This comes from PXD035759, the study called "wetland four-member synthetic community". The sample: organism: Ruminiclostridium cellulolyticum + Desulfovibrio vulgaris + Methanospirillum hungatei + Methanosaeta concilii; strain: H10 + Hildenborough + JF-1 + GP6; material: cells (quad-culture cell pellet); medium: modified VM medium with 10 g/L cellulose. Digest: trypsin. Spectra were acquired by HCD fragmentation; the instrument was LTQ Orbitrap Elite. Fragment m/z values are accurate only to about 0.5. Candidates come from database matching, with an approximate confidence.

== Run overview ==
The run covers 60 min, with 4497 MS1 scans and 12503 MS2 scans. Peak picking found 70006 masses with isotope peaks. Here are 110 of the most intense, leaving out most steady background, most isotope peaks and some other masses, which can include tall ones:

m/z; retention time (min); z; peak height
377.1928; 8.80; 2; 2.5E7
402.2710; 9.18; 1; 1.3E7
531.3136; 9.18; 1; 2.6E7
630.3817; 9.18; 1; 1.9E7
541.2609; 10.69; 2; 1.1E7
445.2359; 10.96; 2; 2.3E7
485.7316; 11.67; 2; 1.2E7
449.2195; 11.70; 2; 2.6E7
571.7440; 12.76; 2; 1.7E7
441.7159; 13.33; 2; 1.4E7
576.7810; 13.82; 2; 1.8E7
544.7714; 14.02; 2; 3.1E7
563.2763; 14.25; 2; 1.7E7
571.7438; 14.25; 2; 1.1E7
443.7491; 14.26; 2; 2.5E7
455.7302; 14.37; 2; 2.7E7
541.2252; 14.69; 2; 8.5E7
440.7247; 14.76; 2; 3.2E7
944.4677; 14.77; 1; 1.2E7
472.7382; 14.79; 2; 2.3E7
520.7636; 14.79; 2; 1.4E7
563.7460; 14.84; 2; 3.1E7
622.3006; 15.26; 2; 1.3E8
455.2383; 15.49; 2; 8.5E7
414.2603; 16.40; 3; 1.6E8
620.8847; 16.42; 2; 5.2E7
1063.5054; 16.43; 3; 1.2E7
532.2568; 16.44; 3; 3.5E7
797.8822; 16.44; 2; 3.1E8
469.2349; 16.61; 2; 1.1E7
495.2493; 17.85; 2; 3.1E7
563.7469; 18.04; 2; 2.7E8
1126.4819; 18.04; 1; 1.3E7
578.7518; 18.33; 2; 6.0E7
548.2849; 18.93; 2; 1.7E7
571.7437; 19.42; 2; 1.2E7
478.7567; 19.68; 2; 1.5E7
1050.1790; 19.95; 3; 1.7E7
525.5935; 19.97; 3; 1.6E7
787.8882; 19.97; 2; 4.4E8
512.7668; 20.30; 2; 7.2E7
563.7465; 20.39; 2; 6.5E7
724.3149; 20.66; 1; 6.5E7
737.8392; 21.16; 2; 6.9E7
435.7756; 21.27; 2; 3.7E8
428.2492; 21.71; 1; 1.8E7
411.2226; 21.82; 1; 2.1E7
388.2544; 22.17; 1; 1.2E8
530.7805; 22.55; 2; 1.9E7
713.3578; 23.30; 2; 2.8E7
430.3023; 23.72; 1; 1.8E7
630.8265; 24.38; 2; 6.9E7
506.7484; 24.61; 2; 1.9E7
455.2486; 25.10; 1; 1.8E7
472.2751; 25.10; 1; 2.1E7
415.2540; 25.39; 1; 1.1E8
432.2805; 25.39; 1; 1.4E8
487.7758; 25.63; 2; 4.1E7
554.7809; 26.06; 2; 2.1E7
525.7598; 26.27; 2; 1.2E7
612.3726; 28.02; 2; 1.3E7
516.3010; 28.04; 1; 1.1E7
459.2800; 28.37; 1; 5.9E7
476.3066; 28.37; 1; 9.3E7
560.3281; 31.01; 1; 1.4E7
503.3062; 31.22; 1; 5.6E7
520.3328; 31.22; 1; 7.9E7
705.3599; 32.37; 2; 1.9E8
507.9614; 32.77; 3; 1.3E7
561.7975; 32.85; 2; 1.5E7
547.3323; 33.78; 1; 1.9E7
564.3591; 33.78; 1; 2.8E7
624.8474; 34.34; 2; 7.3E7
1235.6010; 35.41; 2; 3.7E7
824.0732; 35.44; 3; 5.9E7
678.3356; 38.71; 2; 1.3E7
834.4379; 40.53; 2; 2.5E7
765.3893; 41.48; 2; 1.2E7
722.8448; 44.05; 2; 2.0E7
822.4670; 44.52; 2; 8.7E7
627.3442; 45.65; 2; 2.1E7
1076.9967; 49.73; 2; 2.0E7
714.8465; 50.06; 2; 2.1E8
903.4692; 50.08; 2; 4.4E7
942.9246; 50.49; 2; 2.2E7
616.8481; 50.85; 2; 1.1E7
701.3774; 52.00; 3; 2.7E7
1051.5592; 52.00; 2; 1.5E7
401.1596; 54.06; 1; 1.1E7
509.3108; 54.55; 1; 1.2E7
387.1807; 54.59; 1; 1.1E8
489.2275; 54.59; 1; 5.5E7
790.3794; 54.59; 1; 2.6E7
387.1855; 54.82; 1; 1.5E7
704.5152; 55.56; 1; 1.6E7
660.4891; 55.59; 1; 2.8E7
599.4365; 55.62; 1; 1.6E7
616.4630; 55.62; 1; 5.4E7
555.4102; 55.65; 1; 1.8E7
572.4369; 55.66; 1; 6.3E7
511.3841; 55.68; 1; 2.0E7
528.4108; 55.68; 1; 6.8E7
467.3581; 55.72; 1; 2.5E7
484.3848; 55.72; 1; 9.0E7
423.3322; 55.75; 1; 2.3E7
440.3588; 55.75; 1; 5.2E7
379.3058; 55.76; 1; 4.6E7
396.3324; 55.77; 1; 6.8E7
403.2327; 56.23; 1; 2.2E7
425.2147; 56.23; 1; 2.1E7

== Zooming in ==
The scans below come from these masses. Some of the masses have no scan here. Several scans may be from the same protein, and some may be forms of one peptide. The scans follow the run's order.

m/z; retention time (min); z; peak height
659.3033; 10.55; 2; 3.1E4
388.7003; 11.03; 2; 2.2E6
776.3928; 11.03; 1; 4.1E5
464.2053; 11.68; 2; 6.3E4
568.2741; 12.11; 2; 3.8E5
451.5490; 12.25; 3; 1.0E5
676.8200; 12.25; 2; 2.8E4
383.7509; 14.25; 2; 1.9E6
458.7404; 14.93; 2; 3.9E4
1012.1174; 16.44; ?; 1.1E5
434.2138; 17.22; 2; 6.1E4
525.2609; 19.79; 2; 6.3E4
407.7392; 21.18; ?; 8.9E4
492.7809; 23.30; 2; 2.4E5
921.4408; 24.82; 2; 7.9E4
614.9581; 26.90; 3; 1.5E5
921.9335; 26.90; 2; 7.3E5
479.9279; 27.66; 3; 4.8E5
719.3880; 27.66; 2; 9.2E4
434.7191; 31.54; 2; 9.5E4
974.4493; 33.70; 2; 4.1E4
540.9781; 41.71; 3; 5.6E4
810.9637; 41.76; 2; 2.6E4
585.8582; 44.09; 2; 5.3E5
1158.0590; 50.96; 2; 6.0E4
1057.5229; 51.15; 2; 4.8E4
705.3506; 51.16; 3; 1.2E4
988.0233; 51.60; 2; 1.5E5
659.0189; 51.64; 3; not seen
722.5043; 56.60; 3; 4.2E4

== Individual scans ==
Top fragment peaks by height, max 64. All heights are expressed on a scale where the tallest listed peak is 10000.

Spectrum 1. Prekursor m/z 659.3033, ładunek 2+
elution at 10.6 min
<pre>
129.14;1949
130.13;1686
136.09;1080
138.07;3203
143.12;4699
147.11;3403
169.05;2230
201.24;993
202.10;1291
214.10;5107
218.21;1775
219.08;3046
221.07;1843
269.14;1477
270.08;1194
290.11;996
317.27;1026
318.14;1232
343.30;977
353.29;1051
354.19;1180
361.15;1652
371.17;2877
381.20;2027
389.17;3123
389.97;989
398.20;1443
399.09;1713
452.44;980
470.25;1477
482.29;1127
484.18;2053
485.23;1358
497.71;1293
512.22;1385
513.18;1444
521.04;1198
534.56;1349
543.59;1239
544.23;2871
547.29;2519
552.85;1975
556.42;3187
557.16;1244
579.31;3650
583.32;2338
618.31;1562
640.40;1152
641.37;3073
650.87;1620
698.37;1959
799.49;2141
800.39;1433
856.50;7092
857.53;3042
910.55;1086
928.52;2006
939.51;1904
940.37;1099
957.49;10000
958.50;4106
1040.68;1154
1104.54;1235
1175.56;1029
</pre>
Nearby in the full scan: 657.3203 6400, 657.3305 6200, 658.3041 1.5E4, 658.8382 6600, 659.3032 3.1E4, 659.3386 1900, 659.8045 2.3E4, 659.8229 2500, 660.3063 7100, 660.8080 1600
Leading candidate: AAAM[+15.9949]TGTDTTYAK (0.99)
Labelled peaks: 129.14 [y1-H2O], 136.09 [Y immonium], 143.12 [b2], 147.11 [y1], 214.10 [b3], 218.21 [y2], 361.15 [b4], 381.20 [y3], 482.29 [y4], 552.85 [y10 2+], 583.32 [y5], 698.37 [y6], 799.49 [y7], 800.39 [y7 isotope], 856.50 [y8], 857.53 [y8 isotope], 939.51 [y9-H2O], 940.37 [y9-H2O isotope], 957.49 [y9], 958.50 [y9 isotope], 1104.54 [y10], 1175.56 [y11]

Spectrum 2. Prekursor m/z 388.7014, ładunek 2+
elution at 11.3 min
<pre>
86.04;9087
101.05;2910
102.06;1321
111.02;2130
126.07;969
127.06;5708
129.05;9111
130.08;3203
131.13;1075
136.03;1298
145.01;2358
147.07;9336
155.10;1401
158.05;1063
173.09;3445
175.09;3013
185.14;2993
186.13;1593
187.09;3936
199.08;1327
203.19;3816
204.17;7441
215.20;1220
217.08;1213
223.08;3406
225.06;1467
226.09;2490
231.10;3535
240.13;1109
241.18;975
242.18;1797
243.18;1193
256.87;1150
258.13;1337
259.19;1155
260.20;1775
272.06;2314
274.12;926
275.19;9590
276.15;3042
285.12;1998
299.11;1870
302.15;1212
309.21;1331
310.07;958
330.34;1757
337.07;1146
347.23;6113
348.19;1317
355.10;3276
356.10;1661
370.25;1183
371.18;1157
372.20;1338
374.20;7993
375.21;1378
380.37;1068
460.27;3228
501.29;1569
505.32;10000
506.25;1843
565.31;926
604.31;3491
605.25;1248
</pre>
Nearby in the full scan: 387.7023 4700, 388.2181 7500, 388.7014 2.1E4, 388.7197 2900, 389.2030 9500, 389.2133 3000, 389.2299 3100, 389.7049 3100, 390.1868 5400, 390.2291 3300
Leading candidate: GDVMVAGK (0.99)
Labelled peaks: 129.05 [y1-H2O], 145.01 [a2], 147.07 [y1], 155.10 [b2-H2O], 173.09 [b2], 204.17 [y2], 258.13 [y3-NH3], 272.06 [b3], 275.19 [y3], 374.20 [y4], 375.21 [y4 isotope], 505.32 [y5], 506.25 [y5 isotope], 604.31 [y6], 605.25 [y6 isotope]

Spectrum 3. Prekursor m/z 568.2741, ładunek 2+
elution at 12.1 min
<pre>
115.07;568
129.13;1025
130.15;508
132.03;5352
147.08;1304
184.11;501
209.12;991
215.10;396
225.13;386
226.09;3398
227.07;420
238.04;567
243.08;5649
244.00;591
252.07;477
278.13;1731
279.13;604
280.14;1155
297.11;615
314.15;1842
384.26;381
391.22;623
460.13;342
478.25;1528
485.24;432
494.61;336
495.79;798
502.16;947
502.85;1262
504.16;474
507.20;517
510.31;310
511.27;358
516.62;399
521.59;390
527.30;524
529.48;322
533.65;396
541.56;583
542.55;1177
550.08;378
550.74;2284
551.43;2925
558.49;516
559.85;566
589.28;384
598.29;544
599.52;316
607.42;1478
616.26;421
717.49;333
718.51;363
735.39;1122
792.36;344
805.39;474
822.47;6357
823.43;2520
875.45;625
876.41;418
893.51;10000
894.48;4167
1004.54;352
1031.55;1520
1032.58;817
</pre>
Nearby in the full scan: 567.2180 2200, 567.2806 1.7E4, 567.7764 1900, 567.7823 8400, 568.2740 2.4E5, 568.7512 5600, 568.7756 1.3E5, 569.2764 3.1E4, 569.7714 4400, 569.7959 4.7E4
Leading candidate: NQASQESIMK (0.99)
Labelled peaks: 129.13 [y1-H2O], 147.08 [y1], 215.10 [a2], 225.13 [b2-H2O], 226.09 [b2-NH3], 243.08 [b2], 278.13 [y2], 297.11 [b3-NH3], 314.15 [b3], 384.26 [b4-NH3], 391.22 [y3], 478.25 [y4], 589.28 [y5-H2O], 607.42 [y5], 735.39 [y6], 805.39 [y7-NH3], 822.47 [y7], 823.43 [y7 isotope], 875.45 [y8-H2O], 893.51 [y8], 894.48 [y8 isotope], 1004.54 [y9-NH3]

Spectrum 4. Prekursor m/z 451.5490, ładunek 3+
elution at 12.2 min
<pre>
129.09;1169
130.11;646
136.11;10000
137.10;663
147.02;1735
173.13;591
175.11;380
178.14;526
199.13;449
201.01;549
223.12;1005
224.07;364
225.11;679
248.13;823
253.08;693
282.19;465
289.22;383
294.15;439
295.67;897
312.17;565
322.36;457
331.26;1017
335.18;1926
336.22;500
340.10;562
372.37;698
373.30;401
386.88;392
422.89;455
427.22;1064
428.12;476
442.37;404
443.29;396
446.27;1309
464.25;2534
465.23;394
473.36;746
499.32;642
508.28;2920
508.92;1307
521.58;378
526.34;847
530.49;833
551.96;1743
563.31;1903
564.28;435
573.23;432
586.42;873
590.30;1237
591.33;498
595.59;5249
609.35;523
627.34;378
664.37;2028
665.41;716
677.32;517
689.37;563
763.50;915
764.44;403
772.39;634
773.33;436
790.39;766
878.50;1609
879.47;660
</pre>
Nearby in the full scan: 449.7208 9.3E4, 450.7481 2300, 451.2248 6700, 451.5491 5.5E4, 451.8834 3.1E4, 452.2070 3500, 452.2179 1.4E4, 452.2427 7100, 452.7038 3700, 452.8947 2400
Leading candidate: YSSHDVTVESTK (0.99)
Labelled peaks: 129.09 [y1-H2O], 136.11 [Y immonium], 147.02 [y1], 223.12 [a2], 248.13 [y2], 282.19 [y5 2+], 295.67 [b5 2+], 335.18 [y3], 446.27 [y4-H2O], 464.25 [y4], 465.23 [y4 isotope], 508.28 [y9 2+], 551.96 [y10 2+], 563.31 [y5], 564.28 [y5 isotope], 586.42 [y11-H2O 2+], 590.30 [b5], 591.33 [b5 isotope], 595.59 [y11 2+], 664.37 [y6], 665.41 [y6 isotope], 689.37 [b6], 763.50 [y7], 764.44 [y7 isotope], 772.39 [b7-H2O], 790.39 [b7], 878.50 [y8], 879.47 [y8 isotope]

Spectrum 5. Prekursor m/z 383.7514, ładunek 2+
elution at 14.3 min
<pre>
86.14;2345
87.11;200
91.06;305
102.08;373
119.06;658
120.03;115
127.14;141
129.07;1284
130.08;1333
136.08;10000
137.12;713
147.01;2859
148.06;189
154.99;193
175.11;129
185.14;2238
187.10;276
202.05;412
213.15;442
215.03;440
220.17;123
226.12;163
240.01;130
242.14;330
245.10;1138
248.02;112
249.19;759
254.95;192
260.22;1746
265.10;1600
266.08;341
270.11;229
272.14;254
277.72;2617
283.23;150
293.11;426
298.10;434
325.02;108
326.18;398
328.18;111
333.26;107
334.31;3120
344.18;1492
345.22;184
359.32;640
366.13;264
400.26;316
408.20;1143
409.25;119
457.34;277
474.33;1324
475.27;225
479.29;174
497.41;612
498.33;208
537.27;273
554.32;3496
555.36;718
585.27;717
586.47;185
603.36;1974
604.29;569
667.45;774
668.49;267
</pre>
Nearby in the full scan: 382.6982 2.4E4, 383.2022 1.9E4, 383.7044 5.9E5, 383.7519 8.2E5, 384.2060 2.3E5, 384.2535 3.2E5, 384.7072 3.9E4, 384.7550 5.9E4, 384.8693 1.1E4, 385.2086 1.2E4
Leading candidate: no confident match

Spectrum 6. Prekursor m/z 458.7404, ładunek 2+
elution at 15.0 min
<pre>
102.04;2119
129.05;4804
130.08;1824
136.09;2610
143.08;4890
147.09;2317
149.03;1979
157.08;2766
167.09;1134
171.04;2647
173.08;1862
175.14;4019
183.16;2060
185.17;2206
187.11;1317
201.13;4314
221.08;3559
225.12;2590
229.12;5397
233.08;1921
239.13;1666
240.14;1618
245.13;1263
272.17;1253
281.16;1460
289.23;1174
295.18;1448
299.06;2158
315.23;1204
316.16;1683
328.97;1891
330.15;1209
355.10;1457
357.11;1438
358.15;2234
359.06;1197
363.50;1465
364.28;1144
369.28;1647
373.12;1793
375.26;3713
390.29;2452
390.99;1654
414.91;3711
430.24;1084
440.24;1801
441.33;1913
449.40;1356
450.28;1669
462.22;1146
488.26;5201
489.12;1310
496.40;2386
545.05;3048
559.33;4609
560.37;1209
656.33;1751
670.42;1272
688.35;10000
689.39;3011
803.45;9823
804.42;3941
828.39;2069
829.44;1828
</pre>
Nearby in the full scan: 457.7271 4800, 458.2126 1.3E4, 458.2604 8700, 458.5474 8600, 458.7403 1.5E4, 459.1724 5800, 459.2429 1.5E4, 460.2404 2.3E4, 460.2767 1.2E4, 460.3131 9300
Leading candidate: IDEALAER (0.99)
Labelled peaks: 157.08 [y1-H2O], 175.14 [y1], 201.13 [a2], 229.12 [b2], 358.15 [b3], 375.26 [y3], 488.26 [y4], 489.12 [y4 isotope], 559.33 [y5], 560.37 [y5 isotope], 688.35 [y6], 689.39 [y6 isotope], 803.45 [y7], 804.42 [y7 isotope]

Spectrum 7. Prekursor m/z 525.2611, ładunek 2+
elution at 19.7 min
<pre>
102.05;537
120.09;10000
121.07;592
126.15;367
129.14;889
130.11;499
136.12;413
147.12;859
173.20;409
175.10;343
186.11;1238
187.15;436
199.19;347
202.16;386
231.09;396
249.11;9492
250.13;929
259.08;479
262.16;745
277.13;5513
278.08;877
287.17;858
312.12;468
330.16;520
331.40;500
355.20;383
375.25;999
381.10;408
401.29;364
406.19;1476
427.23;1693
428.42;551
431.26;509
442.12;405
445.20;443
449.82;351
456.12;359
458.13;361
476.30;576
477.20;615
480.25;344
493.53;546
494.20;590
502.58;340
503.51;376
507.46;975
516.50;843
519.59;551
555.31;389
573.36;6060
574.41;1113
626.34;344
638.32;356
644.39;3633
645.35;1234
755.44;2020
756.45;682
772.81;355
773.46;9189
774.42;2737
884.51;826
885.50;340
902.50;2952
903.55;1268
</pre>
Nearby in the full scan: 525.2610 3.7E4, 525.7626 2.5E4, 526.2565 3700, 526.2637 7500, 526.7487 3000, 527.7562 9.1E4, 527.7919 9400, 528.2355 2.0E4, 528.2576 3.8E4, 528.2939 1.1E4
Leading candidate: FEEAPTLDK (0.99)
Labelled peaks: 129.14 [y1-H2O], 147.12 [y1], 249.11 [a2], 259.08 [b2-H2O], 262.16 [y2], 277.13 [b2], 287.17 [y5 2+], 375.25 [y3], 406.19 [b3], 476.30 [y4], 477.20 [b4], 516.50 [prec-H2O 2+], 555.31 [y5-H2O], 573.36 [y5], 574.41 [y5 isotope], 626.34 [y6-H2O], 644.39 [y6], 645.35 [y6 isotope], 755.44 [y7-H2O], 773.46 [y7], 774.42 [y7 isotope], 884.51 [y8-H2O], 902.50 [y8], 903.55 [y8 isotope]

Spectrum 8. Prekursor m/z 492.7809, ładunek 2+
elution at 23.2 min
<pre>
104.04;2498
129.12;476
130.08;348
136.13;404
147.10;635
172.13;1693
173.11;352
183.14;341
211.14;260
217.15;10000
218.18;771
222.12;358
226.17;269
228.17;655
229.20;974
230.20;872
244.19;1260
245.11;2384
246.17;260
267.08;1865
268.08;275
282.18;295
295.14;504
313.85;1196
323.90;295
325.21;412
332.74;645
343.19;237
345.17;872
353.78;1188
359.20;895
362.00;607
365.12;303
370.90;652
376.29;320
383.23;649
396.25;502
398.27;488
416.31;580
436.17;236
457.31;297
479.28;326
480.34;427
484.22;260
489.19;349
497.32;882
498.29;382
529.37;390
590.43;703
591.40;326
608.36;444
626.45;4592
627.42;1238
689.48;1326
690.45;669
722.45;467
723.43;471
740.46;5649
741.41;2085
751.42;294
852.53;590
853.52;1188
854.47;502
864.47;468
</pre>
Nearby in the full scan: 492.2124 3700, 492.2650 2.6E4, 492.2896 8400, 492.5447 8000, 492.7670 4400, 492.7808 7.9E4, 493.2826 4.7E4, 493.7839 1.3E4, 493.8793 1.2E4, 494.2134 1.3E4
Leading candidate: MINPIATPK (0.99)
Labelled peaks: 129.12 [y1-H2O], 147.10 [y1], 217.15 [a2], 226.17 [y2-H2O], 244.19 [y2], 245.11 [b2], 313.85 [y6 2+], 345.17 [y3], 359.20 [b3], 398.27 [y4-H2O], 416.31 [y4], 529.37 [y5], 608.36 [y6-H2O], 626.45 [y6], 627.42 [y6 isotope], 722.45 [y7-H2O], 740.46 [y7], 853.52 [y8], 854.47 [y8 isotope]

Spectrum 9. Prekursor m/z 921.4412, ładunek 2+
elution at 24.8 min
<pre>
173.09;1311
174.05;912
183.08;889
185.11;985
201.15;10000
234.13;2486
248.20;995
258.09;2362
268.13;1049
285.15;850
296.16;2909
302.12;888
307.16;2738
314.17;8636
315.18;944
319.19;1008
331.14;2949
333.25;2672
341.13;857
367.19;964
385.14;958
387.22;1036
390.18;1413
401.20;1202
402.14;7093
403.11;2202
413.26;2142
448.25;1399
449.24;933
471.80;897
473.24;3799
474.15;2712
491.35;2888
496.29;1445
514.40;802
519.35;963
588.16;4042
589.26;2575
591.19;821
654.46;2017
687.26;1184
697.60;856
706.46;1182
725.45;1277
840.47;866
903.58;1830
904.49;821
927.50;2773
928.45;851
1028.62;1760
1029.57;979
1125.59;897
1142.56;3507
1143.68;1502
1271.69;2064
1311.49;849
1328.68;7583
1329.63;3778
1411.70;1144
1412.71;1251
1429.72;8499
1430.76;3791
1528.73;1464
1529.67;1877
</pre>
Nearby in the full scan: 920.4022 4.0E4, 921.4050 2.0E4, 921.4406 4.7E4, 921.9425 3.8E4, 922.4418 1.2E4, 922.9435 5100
Leading candidate: EAIVTGENTSDAYTAATK (0.99)
Labelled peaks: 173.09 [a2], 183.08 [b2-H2O], 201.15 [b2], 248.20 [y2], 296.16 [b3-H2O], 314.17 [b3], 319.19 [y3], 390.18 [y4], 413.26 [b4], 491.35 [y5], 496.29 [b5-H2O], 514.40 [b5], 654.46 [y6], 725.45 [y7], 840.47 [y8], 927.50 [y9], 928.45 [y9 isotope], 1028.62 [y10], 1029.57 [y10 isotope], 1125.59 [y11-NH3], 1142.56 [y11], 1143.68 [y11 isotope], 1271.69 [y12], 1328.68 [y13], 1329.63 [y13 isotope], 1411.70 [y14-H2O], 1412.71 [y14-NH3], 1429.72 [y14], 1430.76 [y14 isotope], 1528.73 [y15]

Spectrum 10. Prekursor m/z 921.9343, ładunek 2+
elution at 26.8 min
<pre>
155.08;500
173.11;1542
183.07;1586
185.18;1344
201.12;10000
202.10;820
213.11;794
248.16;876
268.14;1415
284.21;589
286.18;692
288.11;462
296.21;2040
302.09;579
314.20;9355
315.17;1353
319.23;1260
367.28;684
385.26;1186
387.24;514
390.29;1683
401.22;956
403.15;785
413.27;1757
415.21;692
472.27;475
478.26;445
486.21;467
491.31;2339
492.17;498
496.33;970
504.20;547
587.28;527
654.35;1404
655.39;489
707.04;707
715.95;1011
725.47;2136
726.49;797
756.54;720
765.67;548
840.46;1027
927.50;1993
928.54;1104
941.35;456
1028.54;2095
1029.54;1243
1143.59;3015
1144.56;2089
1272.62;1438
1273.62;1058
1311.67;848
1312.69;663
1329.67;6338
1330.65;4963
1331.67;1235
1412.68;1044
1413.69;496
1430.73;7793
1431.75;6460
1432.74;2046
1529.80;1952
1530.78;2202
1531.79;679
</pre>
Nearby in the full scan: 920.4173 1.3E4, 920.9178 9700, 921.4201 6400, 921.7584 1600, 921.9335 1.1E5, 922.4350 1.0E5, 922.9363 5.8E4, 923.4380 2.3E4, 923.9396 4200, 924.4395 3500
Compared with scan 9, the neutral mass is about 0.99 Da heavier. The peaks in common include scan 9's y3, y4, y5, y6, y7, y8, y9 and y10.
Leading candidate: EAIVTGEN[+0.9840]TSDAYTAATK (0.95)
Labelled peaks: 173.11 [a2], 183.07 [b2-H2O], 201.12 [b2], 248.16 [y2], 286.18 [a3], 296.21 [b3-H2O], 314.20 [b3], 319.23 [y3], 385.26 [a4], 390.29 [y4], 413.27 [b4], 486.21 [a5], 491.31 [y5], 492.17 [y5 isotope], 496.33 [b5-H2O], 654.35 [y6], 655.39 [y6 isotope], 707.04 [y14-H2O 2+], 715.95 [y14 2+], 725.47 [y7], 726.49 [y7 isotope], 756.54 [y15-H2O 2+], 765.67 [y15 2+], 840.46 [y8], 927.50 [y9], 928.54 [y9 isotope], 1028.54 [y10], 1029.54 [y10 isotope], 1143.59 [y11], 1144.56 [y11 isotope], 1272.62 [y12], 1273.62 [y12 isotope], 1311.67 [y13-H2O], 1329.67 [y13], 1330.65 [y13 isotope], 1412.68 [y14-H2O], 1430.73 [y14], 1431.75 [y14 isotope], 1529.80 [y15], 1530.78 [y15 isotope]

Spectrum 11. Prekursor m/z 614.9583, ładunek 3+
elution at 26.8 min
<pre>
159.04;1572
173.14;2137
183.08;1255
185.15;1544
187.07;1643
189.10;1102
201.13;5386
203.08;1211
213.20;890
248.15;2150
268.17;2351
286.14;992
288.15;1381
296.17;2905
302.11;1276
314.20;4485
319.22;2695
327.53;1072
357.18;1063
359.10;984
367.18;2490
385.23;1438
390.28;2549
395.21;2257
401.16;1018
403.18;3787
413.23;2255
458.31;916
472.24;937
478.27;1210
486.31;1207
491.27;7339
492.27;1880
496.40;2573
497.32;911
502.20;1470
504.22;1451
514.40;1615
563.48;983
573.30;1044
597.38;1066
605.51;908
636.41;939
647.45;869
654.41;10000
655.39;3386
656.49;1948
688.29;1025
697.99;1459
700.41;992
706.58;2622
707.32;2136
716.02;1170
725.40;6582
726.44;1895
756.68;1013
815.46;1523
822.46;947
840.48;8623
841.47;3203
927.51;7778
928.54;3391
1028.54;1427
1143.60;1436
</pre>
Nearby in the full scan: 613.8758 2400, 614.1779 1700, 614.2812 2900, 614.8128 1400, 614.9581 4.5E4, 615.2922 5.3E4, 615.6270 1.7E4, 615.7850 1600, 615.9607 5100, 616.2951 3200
The same neutral mass as scan 10, at another charge and at about the same time. The peaks in common include that scan's y5, y6, y7, y8, y9, y10, y11 and y14 2+.
Leading candidate: EAIVTGEN[+0.9840]TSDAYTAATK (0.95)
Labelled peaks: 173.14 [a2], 183.08 [b2-H2O], 201.13 [b2], 248.15 [y2], 286.14 [a3 or b6 2+], 296.17 [b3-H2O], 314.20 [b3], 319.22 [y3], 385.23 [a4], 390.28 [y4], 395.21 [b4-H2O], 413.23 [b4], 486.31 [a5], 491.27 [y5], 492.27 [y5 isotope], 502.20 [b10 2+], 514.40 [b5], 636.41 [y6-H2O], 654.41 [y6], 655.39 [y6 isotope], 700.41 [b7], 716.02 [y14 2+], 725.40 [y7], 726.44 [y7 isotope], 815.46 [b8], 840.48 [y8], 841.47 [y8 isotope], 927.51 [y9], 928.54 [y9 isotope], 1028.54 [y10], 1143.60 [y11]

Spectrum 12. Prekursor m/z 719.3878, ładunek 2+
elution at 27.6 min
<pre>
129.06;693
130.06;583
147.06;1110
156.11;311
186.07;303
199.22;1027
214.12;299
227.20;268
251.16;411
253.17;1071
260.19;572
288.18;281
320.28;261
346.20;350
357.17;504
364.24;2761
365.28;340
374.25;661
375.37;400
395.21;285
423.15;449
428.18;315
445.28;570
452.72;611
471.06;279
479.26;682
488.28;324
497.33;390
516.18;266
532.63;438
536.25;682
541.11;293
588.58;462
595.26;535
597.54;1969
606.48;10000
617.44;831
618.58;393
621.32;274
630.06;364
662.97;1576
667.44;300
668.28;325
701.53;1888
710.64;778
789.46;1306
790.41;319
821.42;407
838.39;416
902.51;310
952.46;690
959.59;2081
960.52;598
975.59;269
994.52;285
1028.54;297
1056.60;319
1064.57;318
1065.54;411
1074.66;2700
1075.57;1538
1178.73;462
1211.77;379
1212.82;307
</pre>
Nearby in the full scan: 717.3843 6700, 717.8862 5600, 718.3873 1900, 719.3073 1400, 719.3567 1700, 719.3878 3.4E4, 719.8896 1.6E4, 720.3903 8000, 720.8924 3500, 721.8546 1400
Leading candidate: LLHDGIGDTAANLK (0.99)
Labelled peaks: 129.06 [y1-H2O], 147.06 [y1], 199.22 [a2], 227.20 [b2], 260.19 [y2], 346.20 [b3-H2O], 364.24 [b3], 365.28 [b3 isotope], 374.25 [y3], 395.21 [y8 2+], 428.18 [y4-NH3], 445.28 [y4], 479.26 [b4], 516.18 [y5], 536.25 [b5], 597.54 [y12-H2O 2+], 606.48 [y12 2+], 617.44 [y6], 618.58 [y6 isotope], 621.32 [a6], 662.97 [y13 2+], 789.46 [y8], 790.41 [y8 isotope], 821.42 [b8], 902.51 [y9], 959.59 [y10], 960.52 [y10 isotope], 975.59 [b10-H2O], 1056.60 [y11-H2O], 1064.57 [b11], 1074.66 [y11], 1075.57 [y11 isotope], 1178.73 [b12]

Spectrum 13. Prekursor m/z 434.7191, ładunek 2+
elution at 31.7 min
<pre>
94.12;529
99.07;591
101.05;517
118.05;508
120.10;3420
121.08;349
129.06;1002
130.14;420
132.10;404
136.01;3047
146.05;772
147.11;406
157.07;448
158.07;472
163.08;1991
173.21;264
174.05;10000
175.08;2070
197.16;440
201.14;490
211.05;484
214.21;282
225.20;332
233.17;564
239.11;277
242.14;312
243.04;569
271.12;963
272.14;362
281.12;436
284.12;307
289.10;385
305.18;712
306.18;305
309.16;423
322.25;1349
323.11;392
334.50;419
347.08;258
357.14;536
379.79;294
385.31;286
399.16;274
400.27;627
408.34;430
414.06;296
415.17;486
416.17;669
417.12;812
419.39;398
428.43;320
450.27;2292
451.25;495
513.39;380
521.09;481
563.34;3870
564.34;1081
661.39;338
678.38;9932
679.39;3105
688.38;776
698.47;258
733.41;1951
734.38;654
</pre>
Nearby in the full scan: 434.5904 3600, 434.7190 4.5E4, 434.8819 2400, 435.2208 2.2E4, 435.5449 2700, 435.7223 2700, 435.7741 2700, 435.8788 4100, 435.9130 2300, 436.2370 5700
Leading candidate: no confident match

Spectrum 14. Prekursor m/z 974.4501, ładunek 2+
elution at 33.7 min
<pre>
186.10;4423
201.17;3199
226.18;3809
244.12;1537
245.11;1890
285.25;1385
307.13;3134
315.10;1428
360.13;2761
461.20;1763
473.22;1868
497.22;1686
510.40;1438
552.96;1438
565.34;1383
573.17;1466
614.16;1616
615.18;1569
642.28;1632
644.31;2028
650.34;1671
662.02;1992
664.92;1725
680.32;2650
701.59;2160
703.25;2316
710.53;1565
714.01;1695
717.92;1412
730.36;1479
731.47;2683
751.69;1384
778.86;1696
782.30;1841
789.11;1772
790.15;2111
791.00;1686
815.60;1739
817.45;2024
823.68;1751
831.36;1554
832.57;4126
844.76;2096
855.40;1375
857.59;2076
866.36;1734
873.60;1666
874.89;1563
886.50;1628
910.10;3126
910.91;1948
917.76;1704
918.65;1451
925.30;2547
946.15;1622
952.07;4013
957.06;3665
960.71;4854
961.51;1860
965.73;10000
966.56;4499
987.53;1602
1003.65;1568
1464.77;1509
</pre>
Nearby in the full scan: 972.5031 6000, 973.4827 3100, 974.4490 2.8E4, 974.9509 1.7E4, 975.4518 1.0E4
Leading candidate: no peptide assigned

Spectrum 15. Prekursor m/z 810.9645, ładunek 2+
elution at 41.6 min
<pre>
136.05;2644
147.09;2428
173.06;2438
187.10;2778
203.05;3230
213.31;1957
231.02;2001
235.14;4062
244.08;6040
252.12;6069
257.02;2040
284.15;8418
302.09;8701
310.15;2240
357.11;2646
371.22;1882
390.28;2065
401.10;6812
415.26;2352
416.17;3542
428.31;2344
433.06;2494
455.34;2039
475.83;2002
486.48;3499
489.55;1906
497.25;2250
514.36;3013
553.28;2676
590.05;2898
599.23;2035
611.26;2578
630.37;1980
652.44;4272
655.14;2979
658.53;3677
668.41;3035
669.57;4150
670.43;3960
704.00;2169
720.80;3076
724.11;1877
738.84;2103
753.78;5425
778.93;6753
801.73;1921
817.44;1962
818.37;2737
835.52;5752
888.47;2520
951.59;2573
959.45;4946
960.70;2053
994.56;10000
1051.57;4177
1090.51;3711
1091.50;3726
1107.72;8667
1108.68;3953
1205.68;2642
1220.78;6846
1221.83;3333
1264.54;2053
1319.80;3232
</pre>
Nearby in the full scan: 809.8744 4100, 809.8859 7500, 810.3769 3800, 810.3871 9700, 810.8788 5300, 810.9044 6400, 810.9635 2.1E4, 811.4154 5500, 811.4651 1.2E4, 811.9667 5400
Leading candidate: DSVVLLDQVYTIKK (0.99)
Labelled peaks: 136.05 [Y immonium], 147.09 [y1], 203.05 [b2], 284.15 [b3-H2O], 302.09 [b3], 371.22 [y3-NH3], 401.10 [b4], 514.36 [b5], 652.44 [y5], 753.78 [y13 2+], 951.59 [b9-H2O], 994.56 [y8], 1107.72 [y9], 1108.68 [y9 isotope], 1205.68 [a11], 1220.78 [y10], 1221.83 [y10 isotope], 1319.80 [y11]

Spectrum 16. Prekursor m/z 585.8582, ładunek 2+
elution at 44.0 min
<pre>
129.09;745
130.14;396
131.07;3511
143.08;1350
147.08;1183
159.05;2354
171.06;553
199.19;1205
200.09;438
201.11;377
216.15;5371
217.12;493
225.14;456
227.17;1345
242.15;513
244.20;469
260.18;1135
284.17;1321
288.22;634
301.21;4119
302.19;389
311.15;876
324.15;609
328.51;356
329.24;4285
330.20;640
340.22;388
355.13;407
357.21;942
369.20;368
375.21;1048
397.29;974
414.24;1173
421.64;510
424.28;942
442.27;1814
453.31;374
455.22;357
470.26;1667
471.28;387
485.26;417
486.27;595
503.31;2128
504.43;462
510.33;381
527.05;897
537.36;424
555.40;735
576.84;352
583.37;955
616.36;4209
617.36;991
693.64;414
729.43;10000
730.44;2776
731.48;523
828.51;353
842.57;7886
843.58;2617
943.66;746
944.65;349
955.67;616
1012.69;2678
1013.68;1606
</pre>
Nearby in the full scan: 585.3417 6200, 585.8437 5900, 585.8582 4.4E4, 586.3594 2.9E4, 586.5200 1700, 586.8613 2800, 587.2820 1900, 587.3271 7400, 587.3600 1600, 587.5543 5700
Leading candidate: SAGLILIQDIK (0.99)
Labelled peaks: 129.09 [y1-H2O], 131.07 [a2], 147.08 [y1], 159.05 [b2], 216.15 [b3], 242.15 [y2-H2O], 260.18 [y2], 301.21 [a4], 311.15 [b4-H2O], 329.24 [b4], 357.21 [y3-H2O], 375.21 [y3], 414.24 [a5], 424.28 [b5-H2O], 442.27 [b5], 485.26 [y4-H2O], 486.27 [y4-NH3], 503.31 [y4], 504.43 [y4 isotope], 537.36 [b6-H2O], 555.40 [b6], 576.84 [prec-H2O 2+], 616.36 [y5], 617.36 [y5 isotope], 729.43 [y6], 730.44 [y6 isotope], 842.57 [y7], 843.58 [y7 isotope], 955.67 [y8], 1012.69 [y9], 1013.68 [y9 isotope]

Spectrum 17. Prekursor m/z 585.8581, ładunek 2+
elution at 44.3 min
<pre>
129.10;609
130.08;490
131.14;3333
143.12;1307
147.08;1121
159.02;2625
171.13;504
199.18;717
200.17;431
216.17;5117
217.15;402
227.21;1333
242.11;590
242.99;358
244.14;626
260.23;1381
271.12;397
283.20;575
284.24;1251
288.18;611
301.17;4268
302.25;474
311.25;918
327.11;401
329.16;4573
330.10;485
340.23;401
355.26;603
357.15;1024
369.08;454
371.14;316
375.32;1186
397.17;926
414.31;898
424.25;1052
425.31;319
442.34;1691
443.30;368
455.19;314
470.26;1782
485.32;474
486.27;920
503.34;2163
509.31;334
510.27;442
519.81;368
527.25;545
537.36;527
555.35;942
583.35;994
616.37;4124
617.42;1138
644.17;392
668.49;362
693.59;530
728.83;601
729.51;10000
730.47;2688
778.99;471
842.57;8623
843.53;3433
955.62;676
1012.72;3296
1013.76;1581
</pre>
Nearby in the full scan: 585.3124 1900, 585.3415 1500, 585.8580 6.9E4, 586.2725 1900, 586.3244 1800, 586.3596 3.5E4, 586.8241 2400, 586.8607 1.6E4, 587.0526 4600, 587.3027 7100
The same precursor as scan 16 and at about the same time. The peaks in common include scan 16's y2, y3, y4, y5, y6, y7, y8 and y9.
Leading candidate: SAGLILIQDIK (0.99)
Labelled peaks: 129.10 [y1-H2O], 131.14 [a2], 147.08 [y1], 159.02 [b2], 216.17 [b3], 260.23 [y2], 301.17 [a4], 311.25 [b4-H2O], 329.16 [b4], 357.15 [y3-H2O], 375.32 [y3], 414.31 [a5], 424.25 [b5-H2O], 425.31 [b5-H2O isotope], 442.34 [b5], 443.30 [b5 isotope], 485.32 [y4-H2O], 486.27 [y4-NH3], 503.34 [y4], 537.36 [b6-H2O], 555.35 [b6], 616.37 [y5], 617.42 [y5 isotope], 668.49 [b7], 729.51 [y6], 730.47 [y6 isotope], 842.57 [y7], 843.53 [y7 isotope], 955.62 [y8], 1012.72 [y9], 1013.76 [y9 isotope]

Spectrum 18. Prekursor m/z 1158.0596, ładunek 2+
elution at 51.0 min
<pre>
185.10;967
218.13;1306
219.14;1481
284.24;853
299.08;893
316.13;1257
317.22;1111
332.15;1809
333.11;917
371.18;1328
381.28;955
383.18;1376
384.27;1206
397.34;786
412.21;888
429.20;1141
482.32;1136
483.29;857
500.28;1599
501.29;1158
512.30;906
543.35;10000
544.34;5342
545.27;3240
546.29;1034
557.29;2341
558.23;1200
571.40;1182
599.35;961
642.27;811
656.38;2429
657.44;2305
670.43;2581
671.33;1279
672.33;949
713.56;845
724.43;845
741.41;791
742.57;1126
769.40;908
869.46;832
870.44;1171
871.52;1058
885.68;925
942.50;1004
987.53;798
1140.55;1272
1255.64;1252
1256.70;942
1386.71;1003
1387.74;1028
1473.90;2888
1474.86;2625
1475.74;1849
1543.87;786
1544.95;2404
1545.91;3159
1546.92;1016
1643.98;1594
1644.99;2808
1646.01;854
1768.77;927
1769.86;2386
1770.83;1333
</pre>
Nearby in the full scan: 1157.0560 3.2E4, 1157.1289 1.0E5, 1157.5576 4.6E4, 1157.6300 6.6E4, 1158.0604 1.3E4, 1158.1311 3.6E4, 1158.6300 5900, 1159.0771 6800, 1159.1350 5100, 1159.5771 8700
Leading candidate: IAFVNPADVMDFDNATVSSTAK as its M+2 isotope (0.90)
Labelled peaks: 185.10 [b2], 218.13 [y2], 332.15 [b3], 642.27 [b6], 713.56 [b7], 1140.55 [y11], 1255.64 [y12], 1256.70 [y12 isotope], 1386.71 [y13], 1387.74 [y13 isotope], 1768.77 [y17]

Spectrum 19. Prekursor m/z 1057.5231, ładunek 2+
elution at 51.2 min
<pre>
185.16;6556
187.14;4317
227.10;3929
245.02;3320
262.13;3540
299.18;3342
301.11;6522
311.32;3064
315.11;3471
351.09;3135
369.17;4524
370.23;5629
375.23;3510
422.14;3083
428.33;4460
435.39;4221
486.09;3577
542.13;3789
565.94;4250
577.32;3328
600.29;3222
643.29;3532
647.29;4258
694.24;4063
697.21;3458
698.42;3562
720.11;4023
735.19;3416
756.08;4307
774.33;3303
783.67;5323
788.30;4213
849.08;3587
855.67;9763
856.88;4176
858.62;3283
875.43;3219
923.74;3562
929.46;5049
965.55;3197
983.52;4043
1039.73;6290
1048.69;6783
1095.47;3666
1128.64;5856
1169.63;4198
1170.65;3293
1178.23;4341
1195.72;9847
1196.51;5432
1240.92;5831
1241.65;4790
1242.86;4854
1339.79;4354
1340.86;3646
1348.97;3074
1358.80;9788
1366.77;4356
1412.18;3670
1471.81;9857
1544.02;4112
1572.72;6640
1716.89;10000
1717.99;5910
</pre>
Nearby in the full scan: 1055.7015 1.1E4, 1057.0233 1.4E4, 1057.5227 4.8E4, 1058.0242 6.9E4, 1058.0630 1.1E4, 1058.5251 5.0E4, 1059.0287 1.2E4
Leading candidate: SPGGVSSALYTESINEFLSR (0.90)
Labelled peaks: 185.16 [b2], 262.13 [y2], 299.18 [b4], 375.23 [y3], 643.29 [b8], 965.55 [y8], 1048.69 [prec-H2O 2+], 1195.72 [y10], 1358.80 [y11], 1471.81 [y12], 1716.89 [y15], 1717.99 [y15 isotope]

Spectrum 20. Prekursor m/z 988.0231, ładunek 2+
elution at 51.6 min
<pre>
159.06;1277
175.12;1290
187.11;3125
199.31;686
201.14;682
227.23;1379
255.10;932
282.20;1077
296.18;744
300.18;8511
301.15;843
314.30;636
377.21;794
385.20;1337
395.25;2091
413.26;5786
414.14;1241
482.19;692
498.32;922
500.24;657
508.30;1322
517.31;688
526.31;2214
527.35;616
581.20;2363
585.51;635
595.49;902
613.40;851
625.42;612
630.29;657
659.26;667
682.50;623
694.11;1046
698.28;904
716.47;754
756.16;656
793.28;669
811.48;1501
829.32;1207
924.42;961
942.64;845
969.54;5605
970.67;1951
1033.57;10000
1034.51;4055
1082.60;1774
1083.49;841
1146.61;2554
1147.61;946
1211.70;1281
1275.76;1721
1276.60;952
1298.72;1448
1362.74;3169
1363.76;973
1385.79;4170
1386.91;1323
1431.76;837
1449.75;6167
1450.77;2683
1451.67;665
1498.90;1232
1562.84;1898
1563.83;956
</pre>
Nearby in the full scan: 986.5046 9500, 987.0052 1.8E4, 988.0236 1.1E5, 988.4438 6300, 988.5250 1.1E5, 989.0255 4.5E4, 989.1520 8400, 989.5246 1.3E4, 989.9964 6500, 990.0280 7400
Leading candidate: SVILISSELPEILGM[+15.9949]SDR (0.99)
Labelled peaks: 159.06 [a2], 175.12 [y1], 187.11 [b2], 282.20 [b3-H2O], 300.18 [b3], 377.21 [y3], 385.20 [a4], 395.25 [b4-H2O], 413.26 [b4], 414.14 [b4 isotope], 498.32 [a5], 508.30 [b5-H2O or y9-H2O 2+], 517.31 [y9 2+], 526.31 [b5], 527.35 [b5 isotope], 581.20 [y5], 585.51 [a6], 595.49 [b6-H2O], 613.40 [b6], 682.50 [b7-H2O], 716.47 [y13-H2O 2+], 811.48 [b8-H2O], 942.64 [b9], 1033.57 [y9], 1034.51 [y9 isotope], 1146.61 [y10], 1147.61 [y10 isotope], 1275.76 [y11], 1276.60 [y11 isotope], 1362.74 [y12], 1363.76 [y12 isotope], 1431.76 [y13-H2O], 1449.75 [y13], 1450.77 [y13 isotope], 1562.84 [y14], 1563.83 [y14 isotope]

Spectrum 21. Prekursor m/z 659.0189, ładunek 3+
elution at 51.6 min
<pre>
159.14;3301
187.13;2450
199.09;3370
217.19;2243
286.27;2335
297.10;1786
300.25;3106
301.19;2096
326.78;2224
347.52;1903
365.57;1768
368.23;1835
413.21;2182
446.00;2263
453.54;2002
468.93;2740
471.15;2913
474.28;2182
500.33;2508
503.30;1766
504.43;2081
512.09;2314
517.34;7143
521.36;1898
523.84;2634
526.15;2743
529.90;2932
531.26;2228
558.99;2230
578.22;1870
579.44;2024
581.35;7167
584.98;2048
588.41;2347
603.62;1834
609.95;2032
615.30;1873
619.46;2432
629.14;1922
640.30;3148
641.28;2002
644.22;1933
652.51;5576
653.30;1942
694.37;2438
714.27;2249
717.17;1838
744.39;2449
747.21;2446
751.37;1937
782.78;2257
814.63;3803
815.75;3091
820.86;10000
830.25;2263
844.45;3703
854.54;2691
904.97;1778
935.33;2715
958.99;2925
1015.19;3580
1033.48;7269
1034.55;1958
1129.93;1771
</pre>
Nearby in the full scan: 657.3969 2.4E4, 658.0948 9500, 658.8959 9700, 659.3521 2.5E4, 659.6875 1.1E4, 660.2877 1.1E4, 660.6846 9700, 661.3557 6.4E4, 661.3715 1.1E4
Same neutral mass as scan 20, at another charge and at about the same time. The peaks in common include scan 20's b2, b3, b4, y5, y9 and y9 2+.
Leading candidate: SVILISSELPEILGM[+15.9949]SDR (0.99)
Labelled peaks: 159.14 [a2], 187.13 [b2], 300.25 [b3], 413.21 [b4], 468.93 [y8 2+], 517.34 [y9 2+], 581.35 [y5], 584.98 [b11 2+], 694.37 [y6], 1033.48 [y9], 1034.55 [y9 isotope]

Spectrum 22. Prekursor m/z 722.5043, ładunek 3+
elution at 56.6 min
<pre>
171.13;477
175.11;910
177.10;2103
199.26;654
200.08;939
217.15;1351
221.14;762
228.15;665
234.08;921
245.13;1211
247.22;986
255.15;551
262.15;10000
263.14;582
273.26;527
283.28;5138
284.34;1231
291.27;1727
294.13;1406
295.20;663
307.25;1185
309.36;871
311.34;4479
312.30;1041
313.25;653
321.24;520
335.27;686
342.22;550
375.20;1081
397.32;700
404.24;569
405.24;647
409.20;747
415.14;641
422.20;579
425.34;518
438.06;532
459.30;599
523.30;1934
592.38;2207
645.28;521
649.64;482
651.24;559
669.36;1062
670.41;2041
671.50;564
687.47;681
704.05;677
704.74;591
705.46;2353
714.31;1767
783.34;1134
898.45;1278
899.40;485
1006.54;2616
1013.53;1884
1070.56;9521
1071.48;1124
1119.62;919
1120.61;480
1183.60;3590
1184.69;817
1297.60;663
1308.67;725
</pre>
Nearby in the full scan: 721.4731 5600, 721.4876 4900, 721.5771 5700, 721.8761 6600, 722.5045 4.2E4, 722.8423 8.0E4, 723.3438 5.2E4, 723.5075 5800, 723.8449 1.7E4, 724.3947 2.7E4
Leading candidate: not identified

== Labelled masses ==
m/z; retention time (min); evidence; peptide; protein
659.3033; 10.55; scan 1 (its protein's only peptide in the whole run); AAAM[+15.9949]TGTDTTYAK; celCCC (rests on one peptide)
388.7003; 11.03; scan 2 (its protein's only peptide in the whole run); GDVMVAGK; leuD (rests on one peptide)
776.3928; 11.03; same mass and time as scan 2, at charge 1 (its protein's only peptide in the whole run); GDVMVAGK; leuD (rests on one peptide)
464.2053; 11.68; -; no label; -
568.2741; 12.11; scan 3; NQASQESIMK; ABC transporter related (B8I3J1)
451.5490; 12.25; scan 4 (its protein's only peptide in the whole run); YSSHDVTVESTK; Sulfatase (B8I1N5) (rests on one peptide)
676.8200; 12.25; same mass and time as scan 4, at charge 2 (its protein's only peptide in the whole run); YSSHDVTVESTK; Sulfatase (B8I1N5) (rests on one peptide)
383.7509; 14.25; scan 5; no label; -
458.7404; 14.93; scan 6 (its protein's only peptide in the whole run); IDEALAER; Terminase small subunit (B8I911) (rests on one peptide)
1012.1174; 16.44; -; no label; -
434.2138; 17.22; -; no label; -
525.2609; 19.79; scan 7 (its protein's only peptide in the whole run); FEEAPTLDK; Flagellar hook-associated protein 1 (Q72EQ0) (rests on one peptide)
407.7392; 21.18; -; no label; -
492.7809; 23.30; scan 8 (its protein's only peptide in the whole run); MINPIATPK; Endoribonuclease, L-PSP family (Q729Z4) (rests on one peptide)
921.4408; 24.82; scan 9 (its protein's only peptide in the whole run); EAIVTGENTSDAYTAATK; rpsT (rests on one peptide)
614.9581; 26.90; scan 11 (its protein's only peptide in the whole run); EAIVTGEN[+0.9840]TSDAYTAATK; rpsT (rests on one peptide)
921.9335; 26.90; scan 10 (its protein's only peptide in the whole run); EAIVTGEN[+0.9840]TSDAYTAATK; rpsT (rests on one peptide)
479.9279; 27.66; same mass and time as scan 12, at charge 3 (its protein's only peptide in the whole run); LLHDGIGDTAANLK; Rubrerythrin (B8I374) (rests on one peptide)
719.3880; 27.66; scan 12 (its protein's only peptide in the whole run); LLHDGIGDTAANLK; Rubrerythrin (B8I374) (rests on one peptide)
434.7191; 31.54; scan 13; no label; -
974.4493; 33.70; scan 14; no label; -
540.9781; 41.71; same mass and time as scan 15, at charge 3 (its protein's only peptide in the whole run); DSVVLLDQVYTIKK; Transcriptional modulator of MazE/toxin, MazF (B8I8D9) (rests on one peptide)
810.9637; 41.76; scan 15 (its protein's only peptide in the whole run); DSVVLLDQVYTIKK; Transcriptional modulator of MazE/toxin, MazF (B8I8D9) (rests on one peptide)
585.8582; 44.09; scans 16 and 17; SAGLILIQDIK; ABC transporter related (B8I3J1)
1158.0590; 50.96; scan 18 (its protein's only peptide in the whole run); IAFVNPADVMDFDNATVSSTAK as its M+2 isotope; Terminase small subunit (B8I911) (rests on one peptide)
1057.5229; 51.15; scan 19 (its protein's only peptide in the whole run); SPGGVSSALYTESINEFLSR; Uncharacterized protein (F4BUU6) (rests on one peptide)
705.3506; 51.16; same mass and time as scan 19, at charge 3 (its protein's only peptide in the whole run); SPGGVSSALYTESINEFLSR; Uncharacterized protein (F4BUU6) (rests on one peptide)
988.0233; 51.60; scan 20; SVILISSELPEILGM[+15.9949]SDR; ABC transporter related (B8I3J1)
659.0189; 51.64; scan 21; SVILISSELPEILGM[+15.9949]SDR; ABC transporter related (B8I3J1)
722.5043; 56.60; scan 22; no label; -

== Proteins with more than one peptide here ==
- Scans 3, 16, 17, 20 and 21: 3 peptides of ABC transporter related (Ccel_1986, B8I3J1). These scans cover residues 351-361, 459-476 and 492-501 of its 511 residues.
- Scans 6 and 18: 2 peptides of Terminase small subunit (Ccel_3051, B8I911). These scans cover residues 52-59 and 77-98 of its 170 residues.